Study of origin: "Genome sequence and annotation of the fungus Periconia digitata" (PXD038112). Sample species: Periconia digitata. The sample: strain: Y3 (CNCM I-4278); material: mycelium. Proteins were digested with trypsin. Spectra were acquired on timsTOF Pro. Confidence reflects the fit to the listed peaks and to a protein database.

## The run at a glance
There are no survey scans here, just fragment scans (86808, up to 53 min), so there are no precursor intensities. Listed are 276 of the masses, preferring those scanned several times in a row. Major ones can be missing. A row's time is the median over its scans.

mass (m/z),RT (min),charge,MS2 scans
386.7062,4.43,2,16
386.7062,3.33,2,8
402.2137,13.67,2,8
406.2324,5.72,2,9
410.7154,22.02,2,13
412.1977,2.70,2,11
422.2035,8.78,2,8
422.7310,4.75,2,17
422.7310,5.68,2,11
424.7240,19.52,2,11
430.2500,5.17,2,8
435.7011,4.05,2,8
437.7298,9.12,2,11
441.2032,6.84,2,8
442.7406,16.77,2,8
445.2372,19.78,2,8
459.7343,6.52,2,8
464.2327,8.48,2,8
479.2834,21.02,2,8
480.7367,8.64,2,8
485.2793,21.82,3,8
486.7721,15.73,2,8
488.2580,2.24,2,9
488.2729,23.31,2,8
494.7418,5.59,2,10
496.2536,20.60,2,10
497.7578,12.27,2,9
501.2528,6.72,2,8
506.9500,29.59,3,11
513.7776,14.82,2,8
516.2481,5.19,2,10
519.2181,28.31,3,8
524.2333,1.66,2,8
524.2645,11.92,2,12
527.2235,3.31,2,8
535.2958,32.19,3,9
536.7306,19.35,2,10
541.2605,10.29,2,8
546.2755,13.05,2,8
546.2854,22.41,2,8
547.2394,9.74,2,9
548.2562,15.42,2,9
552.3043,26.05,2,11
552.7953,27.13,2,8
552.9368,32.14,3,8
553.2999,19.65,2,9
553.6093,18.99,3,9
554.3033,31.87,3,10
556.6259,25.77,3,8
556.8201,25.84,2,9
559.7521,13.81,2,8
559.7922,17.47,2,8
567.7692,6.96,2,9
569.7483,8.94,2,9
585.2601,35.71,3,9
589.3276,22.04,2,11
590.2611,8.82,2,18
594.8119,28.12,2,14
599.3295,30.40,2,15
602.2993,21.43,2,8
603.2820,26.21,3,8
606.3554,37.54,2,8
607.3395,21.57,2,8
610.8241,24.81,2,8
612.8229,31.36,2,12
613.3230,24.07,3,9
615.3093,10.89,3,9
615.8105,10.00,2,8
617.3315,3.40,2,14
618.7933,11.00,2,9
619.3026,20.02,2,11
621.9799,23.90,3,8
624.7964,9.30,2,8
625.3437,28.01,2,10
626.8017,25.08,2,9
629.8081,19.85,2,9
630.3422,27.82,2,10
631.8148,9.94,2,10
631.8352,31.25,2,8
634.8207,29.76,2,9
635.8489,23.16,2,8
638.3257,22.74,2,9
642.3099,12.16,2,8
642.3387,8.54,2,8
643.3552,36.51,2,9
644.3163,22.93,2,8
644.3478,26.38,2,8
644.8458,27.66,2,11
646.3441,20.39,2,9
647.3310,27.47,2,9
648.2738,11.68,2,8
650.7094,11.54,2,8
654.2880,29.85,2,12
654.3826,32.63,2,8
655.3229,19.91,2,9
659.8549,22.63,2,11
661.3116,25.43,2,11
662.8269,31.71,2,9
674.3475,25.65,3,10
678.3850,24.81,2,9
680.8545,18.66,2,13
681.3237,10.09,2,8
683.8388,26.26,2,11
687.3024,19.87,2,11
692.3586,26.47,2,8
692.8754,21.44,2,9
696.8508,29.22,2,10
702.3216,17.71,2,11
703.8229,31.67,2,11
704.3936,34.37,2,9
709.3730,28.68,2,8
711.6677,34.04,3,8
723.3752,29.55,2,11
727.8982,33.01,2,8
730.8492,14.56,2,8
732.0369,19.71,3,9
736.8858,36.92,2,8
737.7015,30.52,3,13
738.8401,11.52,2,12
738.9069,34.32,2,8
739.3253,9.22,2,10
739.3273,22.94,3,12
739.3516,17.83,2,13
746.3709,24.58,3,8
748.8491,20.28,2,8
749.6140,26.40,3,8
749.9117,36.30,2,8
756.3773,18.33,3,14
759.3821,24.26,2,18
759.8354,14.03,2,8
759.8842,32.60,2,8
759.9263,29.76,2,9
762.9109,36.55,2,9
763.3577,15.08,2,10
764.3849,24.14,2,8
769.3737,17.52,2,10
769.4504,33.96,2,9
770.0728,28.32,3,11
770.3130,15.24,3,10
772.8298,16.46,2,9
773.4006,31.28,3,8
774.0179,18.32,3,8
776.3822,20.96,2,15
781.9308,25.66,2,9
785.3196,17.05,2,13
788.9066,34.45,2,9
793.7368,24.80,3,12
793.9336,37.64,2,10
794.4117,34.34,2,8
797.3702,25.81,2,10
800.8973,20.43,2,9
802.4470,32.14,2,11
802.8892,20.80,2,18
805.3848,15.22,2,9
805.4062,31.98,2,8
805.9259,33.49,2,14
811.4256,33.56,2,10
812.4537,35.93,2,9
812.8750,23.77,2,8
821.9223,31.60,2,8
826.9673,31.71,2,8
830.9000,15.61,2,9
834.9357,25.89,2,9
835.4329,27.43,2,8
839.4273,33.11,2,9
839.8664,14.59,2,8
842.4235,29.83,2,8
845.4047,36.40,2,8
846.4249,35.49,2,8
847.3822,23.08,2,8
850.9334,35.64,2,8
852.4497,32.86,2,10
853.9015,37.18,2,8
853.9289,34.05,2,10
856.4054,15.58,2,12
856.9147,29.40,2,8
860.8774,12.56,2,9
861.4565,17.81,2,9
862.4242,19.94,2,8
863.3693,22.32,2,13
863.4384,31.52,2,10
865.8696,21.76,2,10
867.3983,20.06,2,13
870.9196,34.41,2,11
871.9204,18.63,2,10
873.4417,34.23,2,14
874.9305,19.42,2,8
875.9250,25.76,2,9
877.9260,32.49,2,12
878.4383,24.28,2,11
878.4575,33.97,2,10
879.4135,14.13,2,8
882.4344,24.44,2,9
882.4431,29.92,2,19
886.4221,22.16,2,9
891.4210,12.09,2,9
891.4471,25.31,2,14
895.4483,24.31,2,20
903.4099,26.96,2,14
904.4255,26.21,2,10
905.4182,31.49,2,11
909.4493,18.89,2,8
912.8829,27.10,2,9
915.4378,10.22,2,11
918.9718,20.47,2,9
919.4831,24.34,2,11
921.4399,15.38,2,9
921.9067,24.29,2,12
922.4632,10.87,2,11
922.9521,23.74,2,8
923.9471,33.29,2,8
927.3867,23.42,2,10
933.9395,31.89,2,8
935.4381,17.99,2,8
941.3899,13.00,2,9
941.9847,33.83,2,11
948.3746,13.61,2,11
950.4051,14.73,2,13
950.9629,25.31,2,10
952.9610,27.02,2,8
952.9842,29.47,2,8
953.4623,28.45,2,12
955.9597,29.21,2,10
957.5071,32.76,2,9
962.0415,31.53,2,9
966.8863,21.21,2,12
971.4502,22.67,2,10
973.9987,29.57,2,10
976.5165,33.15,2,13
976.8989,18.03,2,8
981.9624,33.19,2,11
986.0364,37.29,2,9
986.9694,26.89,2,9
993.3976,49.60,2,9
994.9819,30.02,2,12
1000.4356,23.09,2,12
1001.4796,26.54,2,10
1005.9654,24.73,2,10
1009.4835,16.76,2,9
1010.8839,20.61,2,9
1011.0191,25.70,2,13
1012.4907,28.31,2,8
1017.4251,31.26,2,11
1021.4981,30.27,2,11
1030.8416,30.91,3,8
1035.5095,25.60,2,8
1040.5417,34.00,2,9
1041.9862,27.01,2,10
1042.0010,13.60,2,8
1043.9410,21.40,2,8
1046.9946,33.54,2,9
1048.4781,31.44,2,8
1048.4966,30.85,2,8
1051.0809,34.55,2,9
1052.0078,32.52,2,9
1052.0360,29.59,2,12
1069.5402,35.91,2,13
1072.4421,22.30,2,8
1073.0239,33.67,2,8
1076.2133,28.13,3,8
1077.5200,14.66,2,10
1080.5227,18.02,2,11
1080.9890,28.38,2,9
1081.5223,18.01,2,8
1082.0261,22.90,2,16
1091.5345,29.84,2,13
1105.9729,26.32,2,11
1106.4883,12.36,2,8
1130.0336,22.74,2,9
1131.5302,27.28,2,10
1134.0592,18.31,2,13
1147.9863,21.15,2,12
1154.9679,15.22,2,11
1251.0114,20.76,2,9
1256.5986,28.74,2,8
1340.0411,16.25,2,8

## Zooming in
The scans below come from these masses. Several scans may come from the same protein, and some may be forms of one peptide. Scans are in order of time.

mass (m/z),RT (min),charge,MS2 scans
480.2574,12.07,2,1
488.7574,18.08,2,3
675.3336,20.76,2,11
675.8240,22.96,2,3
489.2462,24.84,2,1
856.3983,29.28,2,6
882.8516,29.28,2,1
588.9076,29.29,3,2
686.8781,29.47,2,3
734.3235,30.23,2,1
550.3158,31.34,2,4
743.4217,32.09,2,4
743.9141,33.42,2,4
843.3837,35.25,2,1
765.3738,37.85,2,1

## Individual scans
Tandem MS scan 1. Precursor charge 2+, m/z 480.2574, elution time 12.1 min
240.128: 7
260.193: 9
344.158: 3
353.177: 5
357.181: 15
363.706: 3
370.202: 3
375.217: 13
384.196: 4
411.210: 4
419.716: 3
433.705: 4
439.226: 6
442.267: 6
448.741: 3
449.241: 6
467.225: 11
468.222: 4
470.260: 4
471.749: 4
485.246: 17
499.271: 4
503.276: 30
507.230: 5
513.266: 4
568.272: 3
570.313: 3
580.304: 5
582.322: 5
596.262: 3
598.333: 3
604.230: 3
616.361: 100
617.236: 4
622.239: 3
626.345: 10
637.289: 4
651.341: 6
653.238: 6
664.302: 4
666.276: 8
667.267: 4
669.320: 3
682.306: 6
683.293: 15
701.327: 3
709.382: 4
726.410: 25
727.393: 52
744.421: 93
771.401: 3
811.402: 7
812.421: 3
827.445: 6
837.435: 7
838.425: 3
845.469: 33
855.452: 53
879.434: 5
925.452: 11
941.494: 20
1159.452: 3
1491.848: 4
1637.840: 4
Putative IDs:
* NTQLQDLK - secure
Source protein: Uncharacterized protein (PDIGIT_LOCUS11428, A0A9W4XRT3)
Annotated peaks:
y2 260.193
y3 375.217
y4 503.276
y5 616.361
y6 744.421
y7 845.469
b3 344.158
y6-H2O 726.410
y6-NH3 727.393
y6-H2O++ 363.706
y7-H2O 827.445
b4-H2O 439.226
b5-NH3 568.272
b6-H2O 682.306
b6-NH3 683.293
precursor-NH3++ 471.749
internal-LQDL 470.260

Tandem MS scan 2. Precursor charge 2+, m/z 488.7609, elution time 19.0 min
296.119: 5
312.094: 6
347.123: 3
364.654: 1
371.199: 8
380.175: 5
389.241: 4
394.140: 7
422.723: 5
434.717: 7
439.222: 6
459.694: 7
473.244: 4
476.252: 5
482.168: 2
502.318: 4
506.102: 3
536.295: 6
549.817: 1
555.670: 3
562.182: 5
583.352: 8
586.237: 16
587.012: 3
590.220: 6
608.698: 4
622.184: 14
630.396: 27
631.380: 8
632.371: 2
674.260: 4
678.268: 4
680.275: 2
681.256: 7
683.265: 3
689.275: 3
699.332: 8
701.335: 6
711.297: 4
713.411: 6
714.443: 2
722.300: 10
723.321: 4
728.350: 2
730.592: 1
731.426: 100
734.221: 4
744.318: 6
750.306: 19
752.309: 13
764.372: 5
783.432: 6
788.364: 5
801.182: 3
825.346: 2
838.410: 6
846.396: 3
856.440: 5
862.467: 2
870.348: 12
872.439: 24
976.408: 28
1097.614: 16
Putative IDs:
* NMTGAIEIK - uncertain
Source protein: Uncharacterized protein (PDIGIT_LOCUS11428, A0A9W4XRT3), if the peptide is right
Annotated peaks:
y3 389.241
y4 502.318
y7 731.426
y8 862.467
y7-H2O 713.411

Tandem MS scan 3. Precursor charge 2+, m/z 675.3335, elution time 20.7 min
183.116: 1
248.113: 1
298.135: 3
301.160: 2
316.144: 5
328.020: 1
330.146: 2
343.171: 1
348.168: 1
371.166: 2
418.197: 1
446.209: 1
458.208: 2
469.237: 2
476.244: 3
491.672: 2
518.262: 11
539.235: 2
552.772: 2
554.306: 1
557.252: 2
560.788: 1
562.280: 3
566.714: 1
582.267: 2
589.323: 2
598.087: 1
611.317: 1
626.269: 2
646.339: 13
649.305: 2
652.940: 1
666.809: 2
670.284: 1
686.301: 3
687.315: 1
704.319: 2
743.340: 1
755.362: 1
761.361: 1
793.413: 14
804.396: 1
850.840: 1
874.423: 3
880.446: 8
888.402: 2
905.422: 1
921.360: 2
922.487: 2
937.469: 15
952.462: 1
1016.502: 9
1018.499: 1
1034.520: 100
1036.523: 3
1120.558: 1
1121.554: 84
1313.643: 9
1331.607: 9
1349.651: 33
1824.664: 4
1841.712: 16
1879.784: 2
Putative IDs:
* EVSPGSFGIQNSK - secure
Source protein: Uncharacterized protein (PDIGIT_LOCUS11428, A0A9W4XRT3)
Annotated peaks:
y4 476.244
y5 589.323
y6 646.339
y7 793.413
y8 880.446
y9 937.469
y9++ 469.237
y10 1034.520
y11 1121.554
b3 316.144
b6 557.252
b7 704.319
b9 874.423
y10-H2O 1016.502
y11-NH3++ 552.772
b3-H2O 298.135
b6-H2O 539.235
b7-H2O 686.301
b8-H2O 743.340
precursor 1349.651

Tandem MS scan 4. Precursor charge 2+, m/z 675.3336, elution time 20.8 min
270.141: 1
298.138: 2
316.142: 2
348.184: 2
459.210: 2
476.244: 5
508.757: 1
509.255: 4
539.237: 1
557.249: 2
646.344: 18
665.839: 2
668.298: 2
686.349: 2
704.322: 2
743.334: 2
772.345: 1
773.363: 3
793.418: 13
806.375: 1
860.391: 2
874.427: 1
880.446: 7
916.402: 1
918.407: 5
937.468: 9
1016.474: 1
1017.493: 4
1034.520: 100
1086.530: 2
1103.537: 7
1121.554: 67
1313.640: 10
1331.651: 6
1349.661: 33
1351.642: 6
Same precursor as scan 3 and at about the same time. Recurring here: scan 3's b9, y4, y6, y7, y8, y9, y10 and y11.
Putative IDs:
* EVSPGSFGIQNSK - secure
Source protein: Uncharacterized protein (PDIGIT_LOCUS11428, A0A9W4XRT3)
Annotated peaks:
y3 348.184
y4 476.244
y6 646.344
y7 793.418
y8 880.446
y9 937.468
y10 1034.520
y11 1121.554
b6 557.249
b7 704.322
b9 874.427
y4-NH3 459.210
y10-NH3 1017.493
y10-H2O++ 508.757
y10-NH3++ 509.255
y11-H2O 1103.537
b3-H2O 298.138
b6-H2O 539.237
b8-H2O 743.334
precursor 1349.661

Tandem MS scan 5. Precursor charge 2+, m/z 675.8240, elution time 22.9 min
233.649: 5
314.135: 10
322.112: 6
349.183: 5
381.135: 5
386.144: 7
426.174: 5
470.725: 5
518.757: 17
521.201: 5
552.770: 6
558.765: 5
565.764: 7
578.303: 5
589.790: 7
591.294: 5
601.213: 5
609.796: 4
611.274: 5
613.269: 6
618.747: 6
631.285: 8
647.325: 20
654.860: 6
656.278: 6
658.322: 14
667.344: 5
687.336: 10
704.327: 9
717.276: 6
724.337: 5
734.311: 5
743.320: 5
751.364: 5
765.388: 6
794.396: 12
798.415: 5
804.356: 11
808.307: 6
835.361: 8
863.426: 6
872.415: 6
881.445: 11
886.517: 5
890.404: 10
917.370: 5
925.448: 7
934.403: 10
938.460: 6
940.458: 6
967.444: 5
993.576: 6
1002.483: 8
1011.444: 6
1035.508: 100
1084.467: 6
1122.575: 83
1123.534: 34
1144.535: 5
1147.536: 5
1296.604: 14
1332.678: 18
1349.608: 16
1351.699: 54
Against scan 4, the neutral mass is about 0.98 Da heavier. The peaks in common include that scan's b7. Shifted by that mass: scan 4's y6 to 647.325, y7 to 794.396, y8 to 881.445, y9 to 938.460, y10 to 1035.508.
Putative IDs:
* EVSPGSFGIQN(+0.98)SK - probable
* EVSPGSFGIQ(+0.98)NSK - outside chance
The doubt is over which residue is modified.
Source protein: Uncharacterized protein (PDIGIT_LOCUS11428, A0A9W4XRT3)
Annotated peaks, taking the likeliest candidate:
y6 647.325
y7 794.396
y8 881.445
y9 938.460
y10 1035.508
b7 704.327
b10 1002.483
y8-H2O 863.426
y11-H2O++ 552.770

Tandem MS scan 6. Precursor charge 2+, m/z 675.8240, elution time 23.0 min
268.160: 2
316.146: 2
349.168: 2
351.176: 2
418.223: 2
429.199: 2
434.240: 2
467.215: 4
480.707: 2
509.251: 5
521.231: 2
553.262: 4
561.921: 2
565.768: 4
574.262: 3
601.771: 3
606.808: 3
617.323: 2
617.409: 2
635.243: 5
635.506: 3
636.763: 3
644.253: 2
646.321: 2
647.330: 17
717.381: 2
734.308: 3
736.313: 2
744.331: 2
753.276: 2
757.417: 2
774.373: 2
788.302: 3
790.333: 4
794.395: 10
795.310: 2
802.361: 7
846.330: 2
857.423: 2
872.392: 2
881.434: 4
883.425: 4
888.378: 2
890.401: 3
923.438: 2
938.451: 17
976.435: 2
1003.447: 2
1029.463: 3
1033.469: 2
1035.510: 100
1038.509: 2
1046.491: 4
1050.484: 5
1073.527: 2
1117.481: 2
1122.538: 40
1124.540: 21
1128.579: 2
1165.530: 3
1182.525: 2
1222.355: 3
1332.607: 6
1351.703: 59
Same precursor as scan 5 and at about the same time. The peaks in common include scan 5's y6, y7, y8, y9 and y10.
Putative IDs:
* EVSPGSFGIQN(+0.98)SK - probable
Source protein: Uncharacterized protein (PDIGIT_LOCUS11428, A0A9W4XRT3)
Annotated peaks:
y3 349.168
y6 647.330
y7 794.395
y8 881.434
y9 938.451
y10 1035.510
y11 1122.538
b3 316.146
y10-H2O++ 509.251
y11-NH3++ 553.262

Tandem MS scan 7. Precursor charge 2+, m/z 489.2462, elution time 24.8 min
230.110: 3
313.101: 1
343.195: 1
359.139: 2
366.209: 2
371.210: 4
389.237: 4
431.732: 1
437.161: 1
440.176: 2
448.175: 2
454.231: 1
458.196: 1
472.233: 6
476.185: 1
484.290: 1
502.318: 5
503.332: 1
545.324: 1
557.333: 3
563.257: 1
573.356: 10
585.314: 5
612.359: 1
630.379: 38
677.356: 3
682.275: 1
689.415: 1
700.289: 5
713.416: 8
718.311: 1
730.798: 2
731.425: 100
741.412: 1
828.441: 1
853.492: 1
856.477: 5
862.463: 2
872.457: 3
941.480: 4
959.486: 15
Putative IDs:
* N(+0.98)MTGAIEIK - secure
Source protein: Uncharacterized protein (PDIGIT_LOCUS11428, A0A9W4XRT3)
Annotated peaks:
y3 389.237
y4 502.318
y5 573.356
y6 630.379
y7 731.425
y8 862.463
y8++ 431.732
b7 718.311
y7-H2O 713.416
b7-H2O 700.289
internal-TGA 230.110
internal-TGAI 343.195

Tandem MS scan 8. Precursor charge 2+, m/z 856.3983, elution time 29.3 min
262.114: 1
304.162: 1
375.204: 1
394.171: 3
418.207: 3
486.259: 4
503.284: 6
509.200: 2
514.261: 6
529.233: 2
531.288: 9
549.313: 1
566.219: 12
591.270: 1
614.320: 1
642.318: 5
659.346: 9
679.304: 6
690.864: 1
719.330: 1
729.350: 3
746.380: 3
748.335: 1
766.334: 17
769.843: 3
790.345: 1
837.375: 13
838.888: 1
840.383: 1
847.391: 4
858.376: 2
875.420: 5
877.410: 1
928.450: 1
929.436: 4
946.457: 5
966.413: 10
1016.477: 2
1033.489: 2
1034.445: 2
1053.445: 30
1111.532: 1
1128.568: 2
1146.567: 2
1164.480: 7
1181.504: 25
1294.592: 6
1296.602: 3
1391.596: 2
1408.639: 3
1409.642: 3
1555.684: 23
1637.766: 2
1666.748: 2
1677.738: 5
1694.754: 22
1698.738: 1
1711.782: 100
Putative IDs:
* GVFNLQSEASLGDSC(+57.02)K - secure
Source protein: Uncharacterized protein (PDIGIT_LOCUS11428, A0A9W4XRT3)
Annotated peaks:
y3 394.171
y4 509.200
y5 566.219
y6 679.304
y7 766.334
y8 837.375
y9 966.413
y10 1053.445
y11 1181.504
y12 1294.592
y13 1408.639
y14 1555.684
b3 304.162
b4 418.207
b5 531.288
b6 659.346
b7 746.380
b8 875.420
b9 946.457
b10 1033.489
b11 1146.567
y7-H2O 748.335
y11-NH3 1164.480
y13-NH3 1391.596
y14-NH3++ 769.843
b5-NH3 514.261
b6-NH3 642.318
b7-NH3 729.350
b9-H2O 928.450
b9-NH3 929.436
b11-H2O 1128.568
precursor-H2O++ 847.391
precursor 1711.782
y13 isotope 1409.642

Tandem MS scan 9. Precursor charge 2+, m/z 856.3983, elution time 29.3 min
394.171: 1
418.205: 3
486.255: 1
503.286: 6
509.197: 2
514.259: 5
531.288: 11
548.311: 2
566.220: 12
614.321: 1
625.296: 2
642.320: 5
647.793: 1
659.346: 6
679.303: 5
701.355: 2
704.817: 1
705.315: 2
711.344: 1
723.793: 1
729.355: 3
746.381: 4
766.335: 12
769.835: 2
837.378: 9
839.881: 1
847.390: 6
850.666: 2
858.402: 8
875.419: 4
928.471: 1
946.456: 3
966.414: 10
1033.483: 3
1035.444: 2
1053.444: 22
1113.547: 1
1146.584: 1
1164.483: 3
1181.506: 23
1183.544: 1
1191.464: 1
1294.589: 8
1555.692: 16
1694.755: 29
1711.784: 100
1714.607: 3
Same precursor as scan 8 and at about the same time. The peaks in common include scan 8's y6, y7, y8, y9, y10, y11, y12 and y14.
Putative IDs:
* GVFNLQSEASLGDSC(+57.02)K - secure
Source protein: Uncharacterized protein (PDIGIT_LOCUS11428, A0A9W4XRT3)
Annotated peaks:
y3 394.171
y4 509.197
y5 566.220
y6 679.303
y7 766.335
y8 837.378
y9 966.414
y10 1053.444
y11 1181.506
y12 1294.589
y12++ 647.793
y13++ 704.817
y14 1555.692
b4 418.205
b5 531.288
b6 659.346
b7 746.381
b8 875.419
b9 946.456
b10 1033.483
y10-H2O 1035.444
y11-NH3 1164.483
y14-NH3++ 769.835
b5-NH3 514.259
b6-NH3 642.320
b7-NH3 729.355
precursor-H2O++ 847.390
precursor 1711.784
y13++ isotope 705.315

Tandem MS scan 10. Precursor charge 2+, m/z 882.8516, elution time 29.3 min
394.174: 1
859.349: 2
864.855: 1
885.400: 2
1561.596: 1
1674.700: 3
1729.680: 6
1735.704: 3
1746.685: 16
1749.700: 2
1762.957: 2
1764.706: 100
Putative IDs:
* GVFNLQSEASLGDSC(+57.02)K, carrying an iron(III) ion in place of three protons (+52.911 Da) at an undetermined site - uncertain
Source protein: Uncharacterized protein (PDIGIT_LOCUS11428, A0A9W4XRT3), if the peptide is right
Annotated peaks:
y3 394.174
precursor 1764.706

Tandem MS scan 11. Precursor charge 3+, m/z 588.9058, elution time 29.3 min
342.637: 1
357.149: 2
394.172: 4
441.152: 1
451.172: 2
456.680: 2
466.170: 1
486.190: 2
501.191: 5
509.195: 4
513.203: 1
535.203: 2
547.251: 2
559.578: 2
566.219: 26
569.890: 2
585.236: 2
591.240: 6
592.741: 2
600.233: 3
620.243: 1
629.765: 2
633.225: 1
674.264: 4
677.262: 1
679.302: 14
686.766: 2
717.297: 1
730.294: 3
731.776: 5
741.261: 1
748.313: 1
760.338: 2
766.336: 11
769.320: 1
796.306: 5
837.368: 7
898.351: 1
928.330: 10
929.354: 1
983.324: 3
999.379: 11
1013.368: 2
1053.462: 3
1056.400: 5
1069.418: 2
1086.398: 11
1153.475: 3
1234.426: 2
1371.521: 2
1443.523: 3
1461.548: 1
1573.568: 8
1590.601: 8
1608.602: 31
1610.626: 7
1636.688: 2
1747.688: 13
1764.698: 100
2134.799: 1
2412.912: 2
Against scan 8, this peptide measures about 52.91 Da heavier. The peaks in common include scan 8's y3, y4, y5, y6, y7 and y8. Moved by the same mass: scan 8's b8 to 928.330, b9 to 999.379, b10 to 1086.398, y11 to 1234.426, y13 to 1461.548.
Putative IDs:
* GVFNLQSEASLGDSC(+57.02)K + an iron(III) ion in place of three protons (+52.911 Da) (site open) - probable
Source protein: Uncharacterized protein (PDIGIT_LOCUS11428, A0A9W4XRT3)
Annotated peaks:
y3 394.172
y4 509.195
y5 566.219
y6 679.302
y7 766.336
y8 837.368
y11 1234.426
y12++ 674.264
y13 1461.548
y14 1608.602
b8 928.330
b9 999.379
b10 1086.398
b13 1371.521
y7-H2O 748.313
y13-H2O 1443.523
y14-H2O 1590.601
y14-NH3++ 796.306
precursor 1764.698

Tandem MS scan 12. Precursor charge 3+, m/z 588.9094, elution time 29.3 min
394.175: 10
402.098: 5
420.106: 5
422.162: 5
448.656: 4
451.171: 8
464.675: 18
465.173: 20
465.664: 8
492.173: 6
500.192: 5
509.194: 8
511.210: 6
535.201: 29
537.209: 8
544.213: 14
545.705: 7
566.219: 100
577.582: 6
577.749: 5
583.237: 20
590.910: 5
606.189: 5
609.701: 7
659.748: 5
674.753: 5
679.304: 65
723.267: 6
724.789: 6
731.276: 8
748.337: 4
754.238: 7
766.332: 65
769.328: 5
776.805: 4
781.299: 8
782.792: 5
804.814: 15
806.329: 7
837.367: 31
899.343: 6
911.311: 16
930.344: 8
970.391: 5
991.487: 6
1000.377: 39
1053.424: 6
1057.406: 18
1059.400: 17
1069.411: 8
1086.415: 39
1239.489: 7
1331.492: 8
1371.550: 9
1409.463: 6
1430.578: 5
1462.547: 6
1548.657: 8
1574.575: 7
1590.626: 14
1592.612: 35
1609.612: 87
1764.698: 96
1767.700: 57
Same precursor as scan 11 and at about the same time. The peaks in common include that scan's b10, b13, y3, y4, y5, y6, y7 and y8.
Putative IDs:
* GVFNLQSEASLGDSC(+57.02)K + an iron(III) ion in place of three protons (+52.911 Da) (site open) - probable
Source protein: Uncharacterized protein (PDIGIT_LOCUS11428, A0A9W4XRT3)
Annotated peaks:
y3 394.175
y4 509.194
y5 566.219
y6 679.304
y7 766.332
y8 837.367
y13++ 731.276
y14++ 804.814
b10 1086.415
b13 1371.550
y4-NH3 492.173
y7-H2O 748.337
y14-H2O 1590.626
b8-NH3 911.311
b12-NH3 1239.489
precursor-NH3+++ 583.237
precursor 1764.698

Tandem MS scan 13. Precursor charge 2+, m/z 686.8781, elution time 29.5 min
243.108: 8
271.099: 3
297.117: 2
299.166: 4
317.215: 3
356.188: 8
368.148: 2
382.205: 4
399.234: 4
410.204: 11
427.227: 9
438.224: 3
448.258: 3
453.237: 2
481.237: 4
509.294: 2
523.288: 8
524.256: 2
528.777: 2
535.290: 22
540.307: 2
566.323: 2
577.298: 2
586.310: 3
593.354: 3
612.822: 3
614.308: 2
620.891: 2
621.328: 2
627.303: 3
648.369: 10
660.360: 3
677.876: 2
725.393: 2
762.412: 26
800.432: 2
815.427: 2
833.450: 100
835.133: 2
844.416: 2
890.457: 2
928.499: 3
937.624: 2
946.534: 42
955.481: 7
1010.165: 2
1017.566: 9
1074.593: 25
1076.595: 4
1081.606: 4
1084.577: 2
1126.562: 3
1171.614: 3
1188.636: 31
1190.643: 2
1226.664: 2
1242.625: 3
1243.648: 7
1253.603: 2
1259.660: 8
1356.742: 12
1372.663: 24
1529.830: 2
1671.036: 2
Putative IDs:
* IANGAIANISMGIK - secure
Source protein: Uncharacterized protein (PDIGIT_LOCUS11428, A0A9W4XRT3)
Annotated peaks:
y3 317.215
y4 448.258
y5 535.290
y6 648.369
y7 762.412
y8 833.450
y9 946.534
y10 1017.566
y10++ 509.294
y11 1074.593
y12 1188.636
y13 1259.660
b3 299.166
b4 356.188
b5 427.227
b6 540.307
b8 725.393
b13 1226.664
y8-H2O 815.427
y12-NH3 1171.614
y12-NH3++ 586.310
y13-NH3 1242.625
y13-H2O++ 621.328
b5-NH3 410.204
b6-NH3 523.288
a5 399.234
precursor-H2O++ 677.876
internal-ANG 243.108

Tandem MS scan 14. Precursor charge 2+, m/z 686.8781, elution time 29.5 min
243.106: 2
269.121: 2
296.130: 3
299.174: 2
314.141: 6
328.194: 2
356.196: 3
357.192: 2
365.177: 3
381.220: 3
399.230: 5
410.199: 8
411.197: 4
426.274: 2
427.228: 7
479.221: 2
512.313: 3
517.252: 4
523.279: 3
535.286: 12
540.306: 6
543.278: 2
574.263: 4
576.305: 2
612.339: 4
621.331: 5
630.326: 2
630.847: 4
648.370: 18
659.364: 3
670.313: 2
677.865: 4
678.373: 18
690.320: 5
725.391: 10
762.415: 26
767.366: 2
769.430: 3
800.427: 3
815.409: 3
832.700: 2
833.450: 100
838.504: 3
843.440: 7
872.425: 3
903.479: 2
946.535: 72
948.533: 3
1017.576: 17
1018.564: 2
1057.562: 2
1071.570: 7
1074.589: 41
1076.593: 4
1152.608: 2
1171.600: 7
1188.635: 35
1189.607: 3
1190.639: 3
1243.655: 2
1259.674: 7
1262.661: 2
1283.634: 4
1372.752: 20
The same precursor as scan 13 and at about the same time. Recurring here: that scan's y6, y7, y8, y9, y10, y11, y12 and y13.
Putative IDs:
* IANGAIANISMGIK - secure
Source protein: Uncharacterized protein (PDIGIT_LOCUS11428, A0A9W4XRT3)
Annotated peaks:
y5 535.286
y6 648.370
y7 762.415
y8 833.450
y9 946.535
y10 1017.576
y11 1074.589
y12 1188.635
y13 1259.674
b3 299.174
b4 356.196
b5 427.228
b6 540.306
b8 725.391
y11-NH3 1057.562
y12-NH3 1171.600
y13-H2O++ 621.331
b5-NH3 410.199
b6-NH3 523.279
a4 328.194
a5 399.230
a6 512.313
precursor-NH3++ 678.373
precursor 1372.752
internal-ANG 243.106

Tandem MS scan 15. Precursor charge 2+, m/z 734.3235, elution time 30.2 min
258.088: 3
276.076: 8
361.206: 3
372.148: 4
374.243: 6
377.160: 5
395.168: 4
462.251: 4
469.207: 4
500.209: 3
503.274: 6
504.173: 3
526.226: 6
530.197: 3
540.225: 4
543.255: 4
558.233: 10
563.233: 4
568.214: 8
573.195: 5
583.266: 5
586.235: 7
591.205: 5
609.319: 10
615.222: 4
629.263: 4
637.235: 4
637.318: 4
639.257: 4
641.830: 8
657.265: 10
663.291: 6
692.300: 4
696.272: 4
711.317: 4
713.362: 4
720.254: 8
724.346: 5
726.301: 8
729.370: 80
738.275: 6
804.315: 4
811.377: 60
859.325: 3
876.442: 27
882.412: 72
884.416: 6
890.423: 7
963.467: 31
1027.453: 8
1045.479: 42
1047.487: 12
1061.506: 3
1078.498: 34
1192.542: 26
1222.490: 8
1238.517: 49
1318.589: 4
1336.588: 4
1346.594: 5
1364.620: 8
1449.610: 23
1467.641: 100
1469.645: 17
Putative IDs:
* MGSFYASN(+0.98)FTDVK - secure
Source protein: Uncharacterized protein (PDIGIT_LOCUS11428, A0A9W4XRT3)
Annotated peaks:
y3 361.206
y4 462.251
y5 609.319
y6 724.346
y7 811.377
y8 882.412
y9 1045.479
y10 1192.542
y12 1336.588
b5 586.235
b6 657.265
b8 859.325
y9-H2O 1027.453
y12-H2O 1318.589
b3-H2O 258.088
b5-H2O 568.214
b6-H2O 639.257
a5 558.233
precursor 1467.641
internal-SFYA 469.207

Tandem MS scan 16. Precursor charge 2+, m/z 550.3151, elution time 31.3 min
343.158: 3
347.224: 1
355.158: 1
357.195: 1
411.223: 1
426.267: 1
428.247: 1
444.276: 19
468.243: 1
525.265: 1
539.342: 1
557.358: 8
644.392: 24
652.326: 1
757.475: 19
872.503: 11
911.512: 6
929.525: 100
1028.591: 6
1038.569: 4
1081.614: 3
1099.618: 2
Putative IDs:
* AVGN(+0.98)LSLPSLK - secure
Source protein: Uncharacterized protein (PDIGIT_LOCUS11428, A0A9W4XRT3)
Annotated peaks:
y3 347.224
y4 444.276
y5 557.358
y6 644.392
y7 757.475
y8 872.503
y9 929.525
y10 1028.591
b4 343.158
y4-H2O 426.267
y5-H2O 539.342
y8-NH3++ 428.247
y9-H2O 911.512
b6-H2O 525.265

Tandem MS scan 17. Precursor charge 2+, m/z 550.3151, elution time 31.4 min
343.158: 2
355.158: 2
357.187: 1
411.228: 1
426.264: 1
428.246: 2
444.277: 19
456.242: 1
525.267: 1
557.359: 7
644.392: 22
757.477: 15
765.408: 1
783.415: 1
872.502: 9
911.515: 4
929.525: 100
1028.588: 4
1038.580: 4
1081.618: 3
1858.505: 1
The same precursor as scan 16 and at about the same time. Shared peaks include that scan's b4, y4, y5, y6, y7, y8, y9 and y10.
Putative IDs:
* AVGN(+0.98)LSLPSLK - secure
Source protein: Uncharacterized protein (PDIGIT_LOCUS11428, A0A9W4XRT3)
Annotated peaks:
y4 444.277
y5 557.359
y6 644.392
y7 757.477
y8 872.502
y9 929.525
y10 1028.588
b4 343.158
b5 456.242
y4-H2O 426.264
y8-NH3++ 428.246
y9-H2O 911.515
b6-H2O 525.267

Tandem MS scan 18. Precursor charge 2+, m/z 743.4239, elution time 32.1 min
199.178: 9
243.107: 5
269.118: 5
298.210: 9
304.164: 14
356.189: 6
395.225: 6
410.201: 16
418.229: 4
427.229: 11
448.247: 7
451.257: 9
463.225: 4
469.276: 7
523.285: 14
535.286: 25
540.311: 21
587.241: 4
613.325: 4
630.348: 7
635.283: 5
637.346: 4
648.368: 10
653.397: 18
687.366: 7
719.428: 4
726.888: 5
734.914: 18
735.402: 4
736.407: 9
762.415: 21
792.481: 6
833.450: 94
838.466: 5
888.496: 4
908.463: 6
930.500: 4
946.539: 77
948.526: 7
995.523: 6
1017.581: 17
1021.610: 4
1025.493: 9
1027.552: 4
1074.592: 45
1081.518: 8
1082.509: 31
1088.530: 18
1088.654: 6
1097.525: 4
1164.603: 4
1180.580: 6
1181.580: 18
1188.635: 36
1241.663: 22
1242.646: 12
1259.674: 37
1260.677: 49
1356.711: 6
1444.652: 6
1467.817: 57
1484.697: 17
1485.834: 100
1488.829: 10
Compared with scan 13, this peptide measures about 113.09 Da heavier. Recurring here: scan 13's y6, y7, y8, y9, y10, y11, y12 and y13. Moved by the same mass: that scan's b4 to 469.276 (b5 here), b5 to 540.311 (b6 here), b6 to 653.397 (b7 here), b8 to 838.466 (b9 here).
Putative IDs:
* IIANGAIANISMGIK - secure
Source protein: Uncharacterized protein (PDIGIT_LOCUS11428, A0A9W4XRT3)
Annotated peaks:
y5 535.286
y6 648.368
y7 762.415
y8 833.450
y9 946.539
y10 1017.581
y11 1074.592
y12 1188.635
y13 1259.674
y13++ 630.348
b3 298.210
b5 469.276
b6 540.311
b7 653.397
b9 838.466
y13-H2O 1241.663
y13-NH3 1242.646
b4-NH3 395.225
b6-NH3 523.285
a2 199.178
precursor-NH3++ 734.914
precursor 1485.834
internal-ANG 243.107
internal-IANG 356.189
y13 isotope 1260.677

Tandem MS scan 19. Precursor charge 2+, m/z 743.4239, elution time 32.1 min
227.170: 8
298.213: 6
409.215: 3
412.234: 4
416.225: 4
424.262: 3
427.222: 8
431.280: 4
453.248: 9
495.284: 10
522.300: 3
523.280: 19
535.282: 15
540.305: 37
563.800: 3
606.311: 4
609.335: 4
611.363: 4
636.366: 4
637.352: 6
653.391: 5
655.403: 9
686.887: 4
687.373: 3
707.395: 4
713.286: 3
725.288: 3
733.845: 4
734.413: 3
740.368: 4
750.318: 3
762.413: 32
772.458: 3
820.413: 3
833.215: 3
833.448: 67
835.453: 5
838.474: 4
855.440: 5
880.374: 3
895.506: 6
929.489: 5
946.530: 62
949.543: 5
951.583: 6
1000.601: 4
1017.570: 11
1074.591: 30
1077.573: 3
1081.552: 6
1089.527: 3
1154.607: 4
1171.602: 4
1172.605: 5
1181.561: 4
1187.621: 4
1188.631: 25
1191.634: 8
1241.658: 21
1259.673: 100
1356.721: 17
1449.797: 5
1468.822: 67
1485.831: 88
Same precursor as scan 18 and at about the same time. Recurring here: scan 18's y5, y7, y8, y9, y10, y11, y12 and y13.
Putative IDs:
* IIANGAIANISMGIK - secure
Source protein: Uncharacterized protein (PDIGIT_LOCUS11428, A0A9W4XRT3)
Annotated peaks:
y5 535.282
y7 762.413
y8 833.448
y9 946.530
y10 1017.570
y11 1074.591
y12 1188.631
y13 1259.673
y14++ 686.887
b2 227.170
b3 298.213
b6 540.305
b7 653.391
b9 838.474
y12-NH3 1171.602
y13-H2O 1241.658
b6-H2O 522.300
b6-NH3 523.280
b7-NH3 636.366
b8-NH3 707.395
precursor-H2O++ 734.413
precursor 1485.831
y12-NH3 isotope 1172.605

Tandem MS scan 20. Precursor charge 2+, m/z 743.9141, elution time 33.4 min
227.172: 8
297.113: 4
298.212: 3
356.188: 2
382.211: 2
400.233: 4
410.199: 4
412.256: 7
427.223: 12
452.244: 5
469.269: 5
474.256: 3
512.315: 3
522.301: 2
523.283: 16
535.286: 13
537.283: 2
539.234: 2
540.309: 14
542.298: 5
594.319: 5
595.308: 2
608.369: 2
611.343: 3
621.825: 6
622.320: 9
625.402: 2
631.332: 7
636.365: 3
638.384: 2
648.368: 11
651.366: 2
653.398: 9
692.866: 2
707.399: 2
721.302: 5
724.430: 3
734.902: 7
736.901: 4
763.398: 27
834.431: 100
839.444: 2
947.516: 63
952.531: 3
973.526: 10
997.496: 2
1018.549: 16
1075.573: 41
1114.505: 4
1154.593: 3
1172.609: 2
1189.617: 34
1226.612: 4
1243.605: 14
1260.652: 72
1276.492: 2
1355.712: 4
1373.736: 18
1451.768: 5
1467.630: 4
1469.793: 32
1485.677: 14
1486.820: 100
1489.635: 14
Against scan 18, the neutral mass is about 0.98 Da heavier. The peaks in common include scan 18's b3, b5, b6, b7, y5 and y6. Shifted by that mass: scan 18's b9 to 839.444, y7 to 763.398, y8 to 834.431, y9 to 947.516, y10 to 1018.549.
Putative IDs:
* IIANGAIAN(+0.98)ISMGIK - secure
Source protein: Uncharacterized protein (PDIGIT_LOCUS11428, A0A9W4XRT3)
Annotated peaks:
y5 535.286
y6 648.368
y7 763.398
y8 834.431
y9 947.516
y9++ 474.256
y10 1018.549
y11 1075.573
y12 1189.617
y12++ 595.308
y13 1260.652
y14 1373.736
b2 227.172
b3 298.212
b4 412.256
b5 469.269
b6 540.309
b7 653.398
b8 724.430
b9 839.444
b10 952.531
y6-NH3 631.332
y12-NH3 1172.609
y13-NH3 1243.605
y13-H2O++ 621.825
y13-NH3++ 622.320
y14-H2O 1355.712
b5-NH3 452.244
b6-H2O 522.301
b6-NH3 523.283
b7-NH3 636.365
b8-NH3 707.399
a6 512.315
a7 625.402
precursor-H2O++ 734.902
precursor 1486.820
internal-IANG 356.188

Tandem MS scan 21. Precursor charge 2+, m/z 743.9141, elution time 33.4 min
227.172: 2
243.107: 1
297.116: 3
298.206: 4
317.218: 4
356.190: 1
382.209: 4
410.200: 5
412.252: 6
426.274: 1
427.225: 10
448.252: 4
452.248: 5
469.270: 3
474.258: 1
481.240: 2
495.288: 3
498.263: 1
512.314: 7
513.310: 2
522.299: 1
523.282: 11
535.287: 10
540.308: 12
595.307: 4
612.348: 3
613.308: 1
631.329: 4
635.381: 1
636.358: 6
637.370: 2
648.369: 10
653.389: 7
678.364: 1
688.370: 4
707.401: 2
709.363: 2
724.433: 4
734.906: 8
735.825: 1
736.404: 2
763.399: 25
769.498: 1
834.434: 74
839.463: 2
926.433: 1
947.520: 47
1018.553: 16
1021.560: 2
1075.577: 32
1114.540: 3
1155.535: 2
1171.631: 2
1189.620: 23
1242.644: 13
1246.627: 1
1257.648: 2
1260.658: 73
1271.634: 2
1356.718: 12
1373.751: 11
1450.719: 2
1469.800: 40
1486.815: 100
Same precursor as scan 20 and at about the same time. Recurring here: that scan's y9, y9++, y10, y11, y12, y12++, y13 and y14.
Putative IDs:
* IIANGAIAN(+0.98)ISMGIK - secure
Source protein: Uncharacterized protein (PDIGIT_LOCUS11428, A0A9W4XRT3)
Annotated peaks:
y3 317.218
y4 448.252
y5 535.287
y6 648.369
y7 763.399
y7++ 382.209
y8 834.434
y9 947.520
y9++ 474.258
y10 1018.553
y11 1075.577
y12 1189.620
y12++ 595.307
y13 1260.658
y14 1373.751
b2 227.172
b3 298.206
b4 412.252
b5 469.270
b6 540.308
b7 653.389
b8 724.433
b9 839.463
y12-H2O 1171.631
y13-H2O 1242.644
y14-NH3 1356.718
y14-H2O++ 678.364
b5-NH3 452.248
b6-H2O 522.299
b6-NH3 523.282
b7-H2O 635.381
b7-NH3 636.358
b8-NH3 707.401
b11-H2O 1021.560
a6 512.314
precursor-H2O++ 734.906
precursor 1486.815
internal-ANG 243.107
internal-IANG 356.190

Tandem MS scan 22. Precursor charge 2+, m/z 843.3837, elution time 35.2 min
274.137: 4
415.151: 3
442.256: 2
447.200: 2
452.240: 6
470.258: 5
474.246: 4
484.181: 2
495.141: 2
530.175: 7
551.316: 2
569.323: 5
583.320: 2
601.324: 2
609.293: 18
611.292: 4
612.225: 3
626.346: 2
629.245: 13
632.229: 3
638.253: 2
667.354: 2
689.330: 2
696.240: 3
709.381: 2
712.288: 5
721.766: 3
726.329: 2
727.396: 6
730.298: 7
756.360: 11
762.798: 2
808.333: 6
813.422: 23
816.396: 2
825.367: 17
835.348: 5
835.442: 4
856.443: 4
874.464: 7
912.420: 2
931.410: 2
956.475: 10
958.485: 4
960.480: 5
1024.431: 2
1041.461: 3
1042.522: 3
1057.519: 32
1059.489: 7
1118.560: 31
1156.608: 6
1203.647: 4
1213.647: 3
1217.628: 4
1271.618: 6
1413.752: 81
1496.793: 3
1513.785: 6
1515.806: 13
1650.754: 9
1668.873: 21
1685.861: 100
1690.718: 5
Putative IDs:
* DNNADVTISFPNLEH - probable
Source protein: Uncharacterized protein (PDIGIT_LOCUS11428, A0A9W4XRT3)
Annotated peaks:
y5 609.293
y6 756.360
y8 956.475
y9 1057.519
y11 1271.618
b4 415.151
b5 530.175
b6 629.245
b7 730.298
b6-NH3 612.225
b7-H2O 712.288
b8-H2O 825.367

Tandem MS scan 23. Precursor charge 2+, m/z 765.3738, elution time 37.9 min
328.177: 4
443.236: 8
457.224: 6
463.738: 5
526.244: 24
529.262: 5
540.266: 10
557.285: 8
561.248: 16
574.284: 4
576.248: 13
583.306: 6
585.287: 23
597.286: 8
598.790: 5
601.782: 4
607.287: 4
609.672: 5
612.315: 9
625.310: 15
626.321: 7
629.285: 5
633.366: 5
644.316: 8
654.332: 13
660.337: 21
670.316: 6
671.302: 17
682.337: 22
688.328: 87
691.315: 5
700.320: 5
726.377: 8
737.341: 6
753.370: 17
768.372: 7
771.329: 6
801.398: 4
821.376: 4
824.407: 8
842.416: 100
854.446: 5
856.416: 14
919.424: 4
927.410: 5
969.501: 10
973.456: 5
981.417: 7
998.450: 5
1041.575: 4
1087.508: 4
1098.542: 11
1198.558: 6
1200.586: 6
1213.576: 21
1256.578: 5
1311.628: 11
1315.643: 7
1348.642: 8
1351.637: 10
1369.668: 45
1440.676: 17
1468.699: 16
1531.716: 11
Putative IDs:
* LSEINMPALEDVGAA - secure
Source protein: Uncharacterized protein (PDIGIT_LOCUS11428, A0A9W4XRT3)
Annotated peaks:
y6 561.248
y9 842.416
y10 973.456
y11 1087.508
y12 1200.586
b5 557.285
b6 688.328
b8 856.416
b9 969.501
b10 1098.542
b11 1213.576
b13 1369.668
b14 1440.676
y9-H2O 824.407
y13-H2O 1311.628
b5-NH3 540.266
b6-H2O 670.316
b6-NH3 671.302
b13-H2O 1351.637
a6 660.337
internal-LEDV 457.224
internal-PALED 526.244
internal-PALEDV 625.310

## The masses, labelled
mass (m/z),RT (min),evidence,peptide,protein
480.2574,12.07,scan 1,NTQLQDLK,Uncharacterized protein (A0A9W4XRT3)
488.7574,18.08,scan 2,NMTGAIEIK (only a guess),"Uncharacterized protein (A0A9W4XRT3), if the peptide is right"
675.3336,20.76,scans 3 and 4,EVSPGSFGIQNSK,Uncharacterized protein (A0A9W4XRT3)
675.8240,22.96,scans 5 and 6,EVSPGSFGIQN(+0.98)SK,Uncharacterized protein (A0A9W4XRT3)
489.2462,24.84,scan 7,N(+0.98)MTGAIEIK,Uncharacterized protein (A0A9W4XRT3)
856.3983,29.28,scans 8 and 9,GVFNLQSEASLGDSC(+57.02)K,Uncharacterized protein (A0A9W4XRT3)
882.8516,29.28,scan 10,"GVFNLQSEASLGDSC(+57.02)K and an iron(III) ion in place of three protons (+52.911 Da), position not fixed by the fragments (only a guess)","Uncharacterized protein (A0A9W4XRT3), if the peptide is right"
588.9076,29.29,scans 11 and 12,"GVFNLQSEASLGDSC(+57.02)K plus an iron(III) ion in place of three protons (+52.911 Da), site not determined",Uncharacterized protein (A0A9W4XRT3)
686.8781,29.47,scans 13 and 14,IANGAIANISMGIK,Uncharacterized protein (A0A9W4XRT3)
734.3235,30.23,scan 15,MGSFYASN(+0.98)FTDVK,Uncharacterized protein (A0A9W4XRT3)
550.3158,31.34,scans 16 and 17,AVGN(+0.98)LSLPSLK,Uncharacterized protein (A0A9W4XRT3)
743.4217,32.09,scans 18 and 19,IIANGAIANISMGIK,Uncharacterized protein (A0A9W4XRT3)
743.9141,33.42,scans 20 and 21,IIANGAIAN(+0.98)ISMGIK,Uncharacterized protein (A0A9W4XRT3)
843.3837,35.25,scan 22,DNNADVTISFPNLEH,Uncharacterized protein (A0A9W4XRT3)
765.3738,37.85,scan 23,LSEINMPALEDVGAA,Uncharacterized protein (A0A9W4XRT3)

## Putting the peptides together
- Scans 1, 3, 4, 5, 6, 7, 8, 9, 11, 12, 13, 14, 15, 16, 17, 18, 19, 20, 21, 22 and 23: 10 peptides of Uncharacterized protein (PDIGIT_LOCUS11428, A0A9W4XRT3). These scans cover residues 142-149, 161-199, 207-243, 277-291 and 312-327 of its 394 residues. Scans 2 and 10 may belong here too.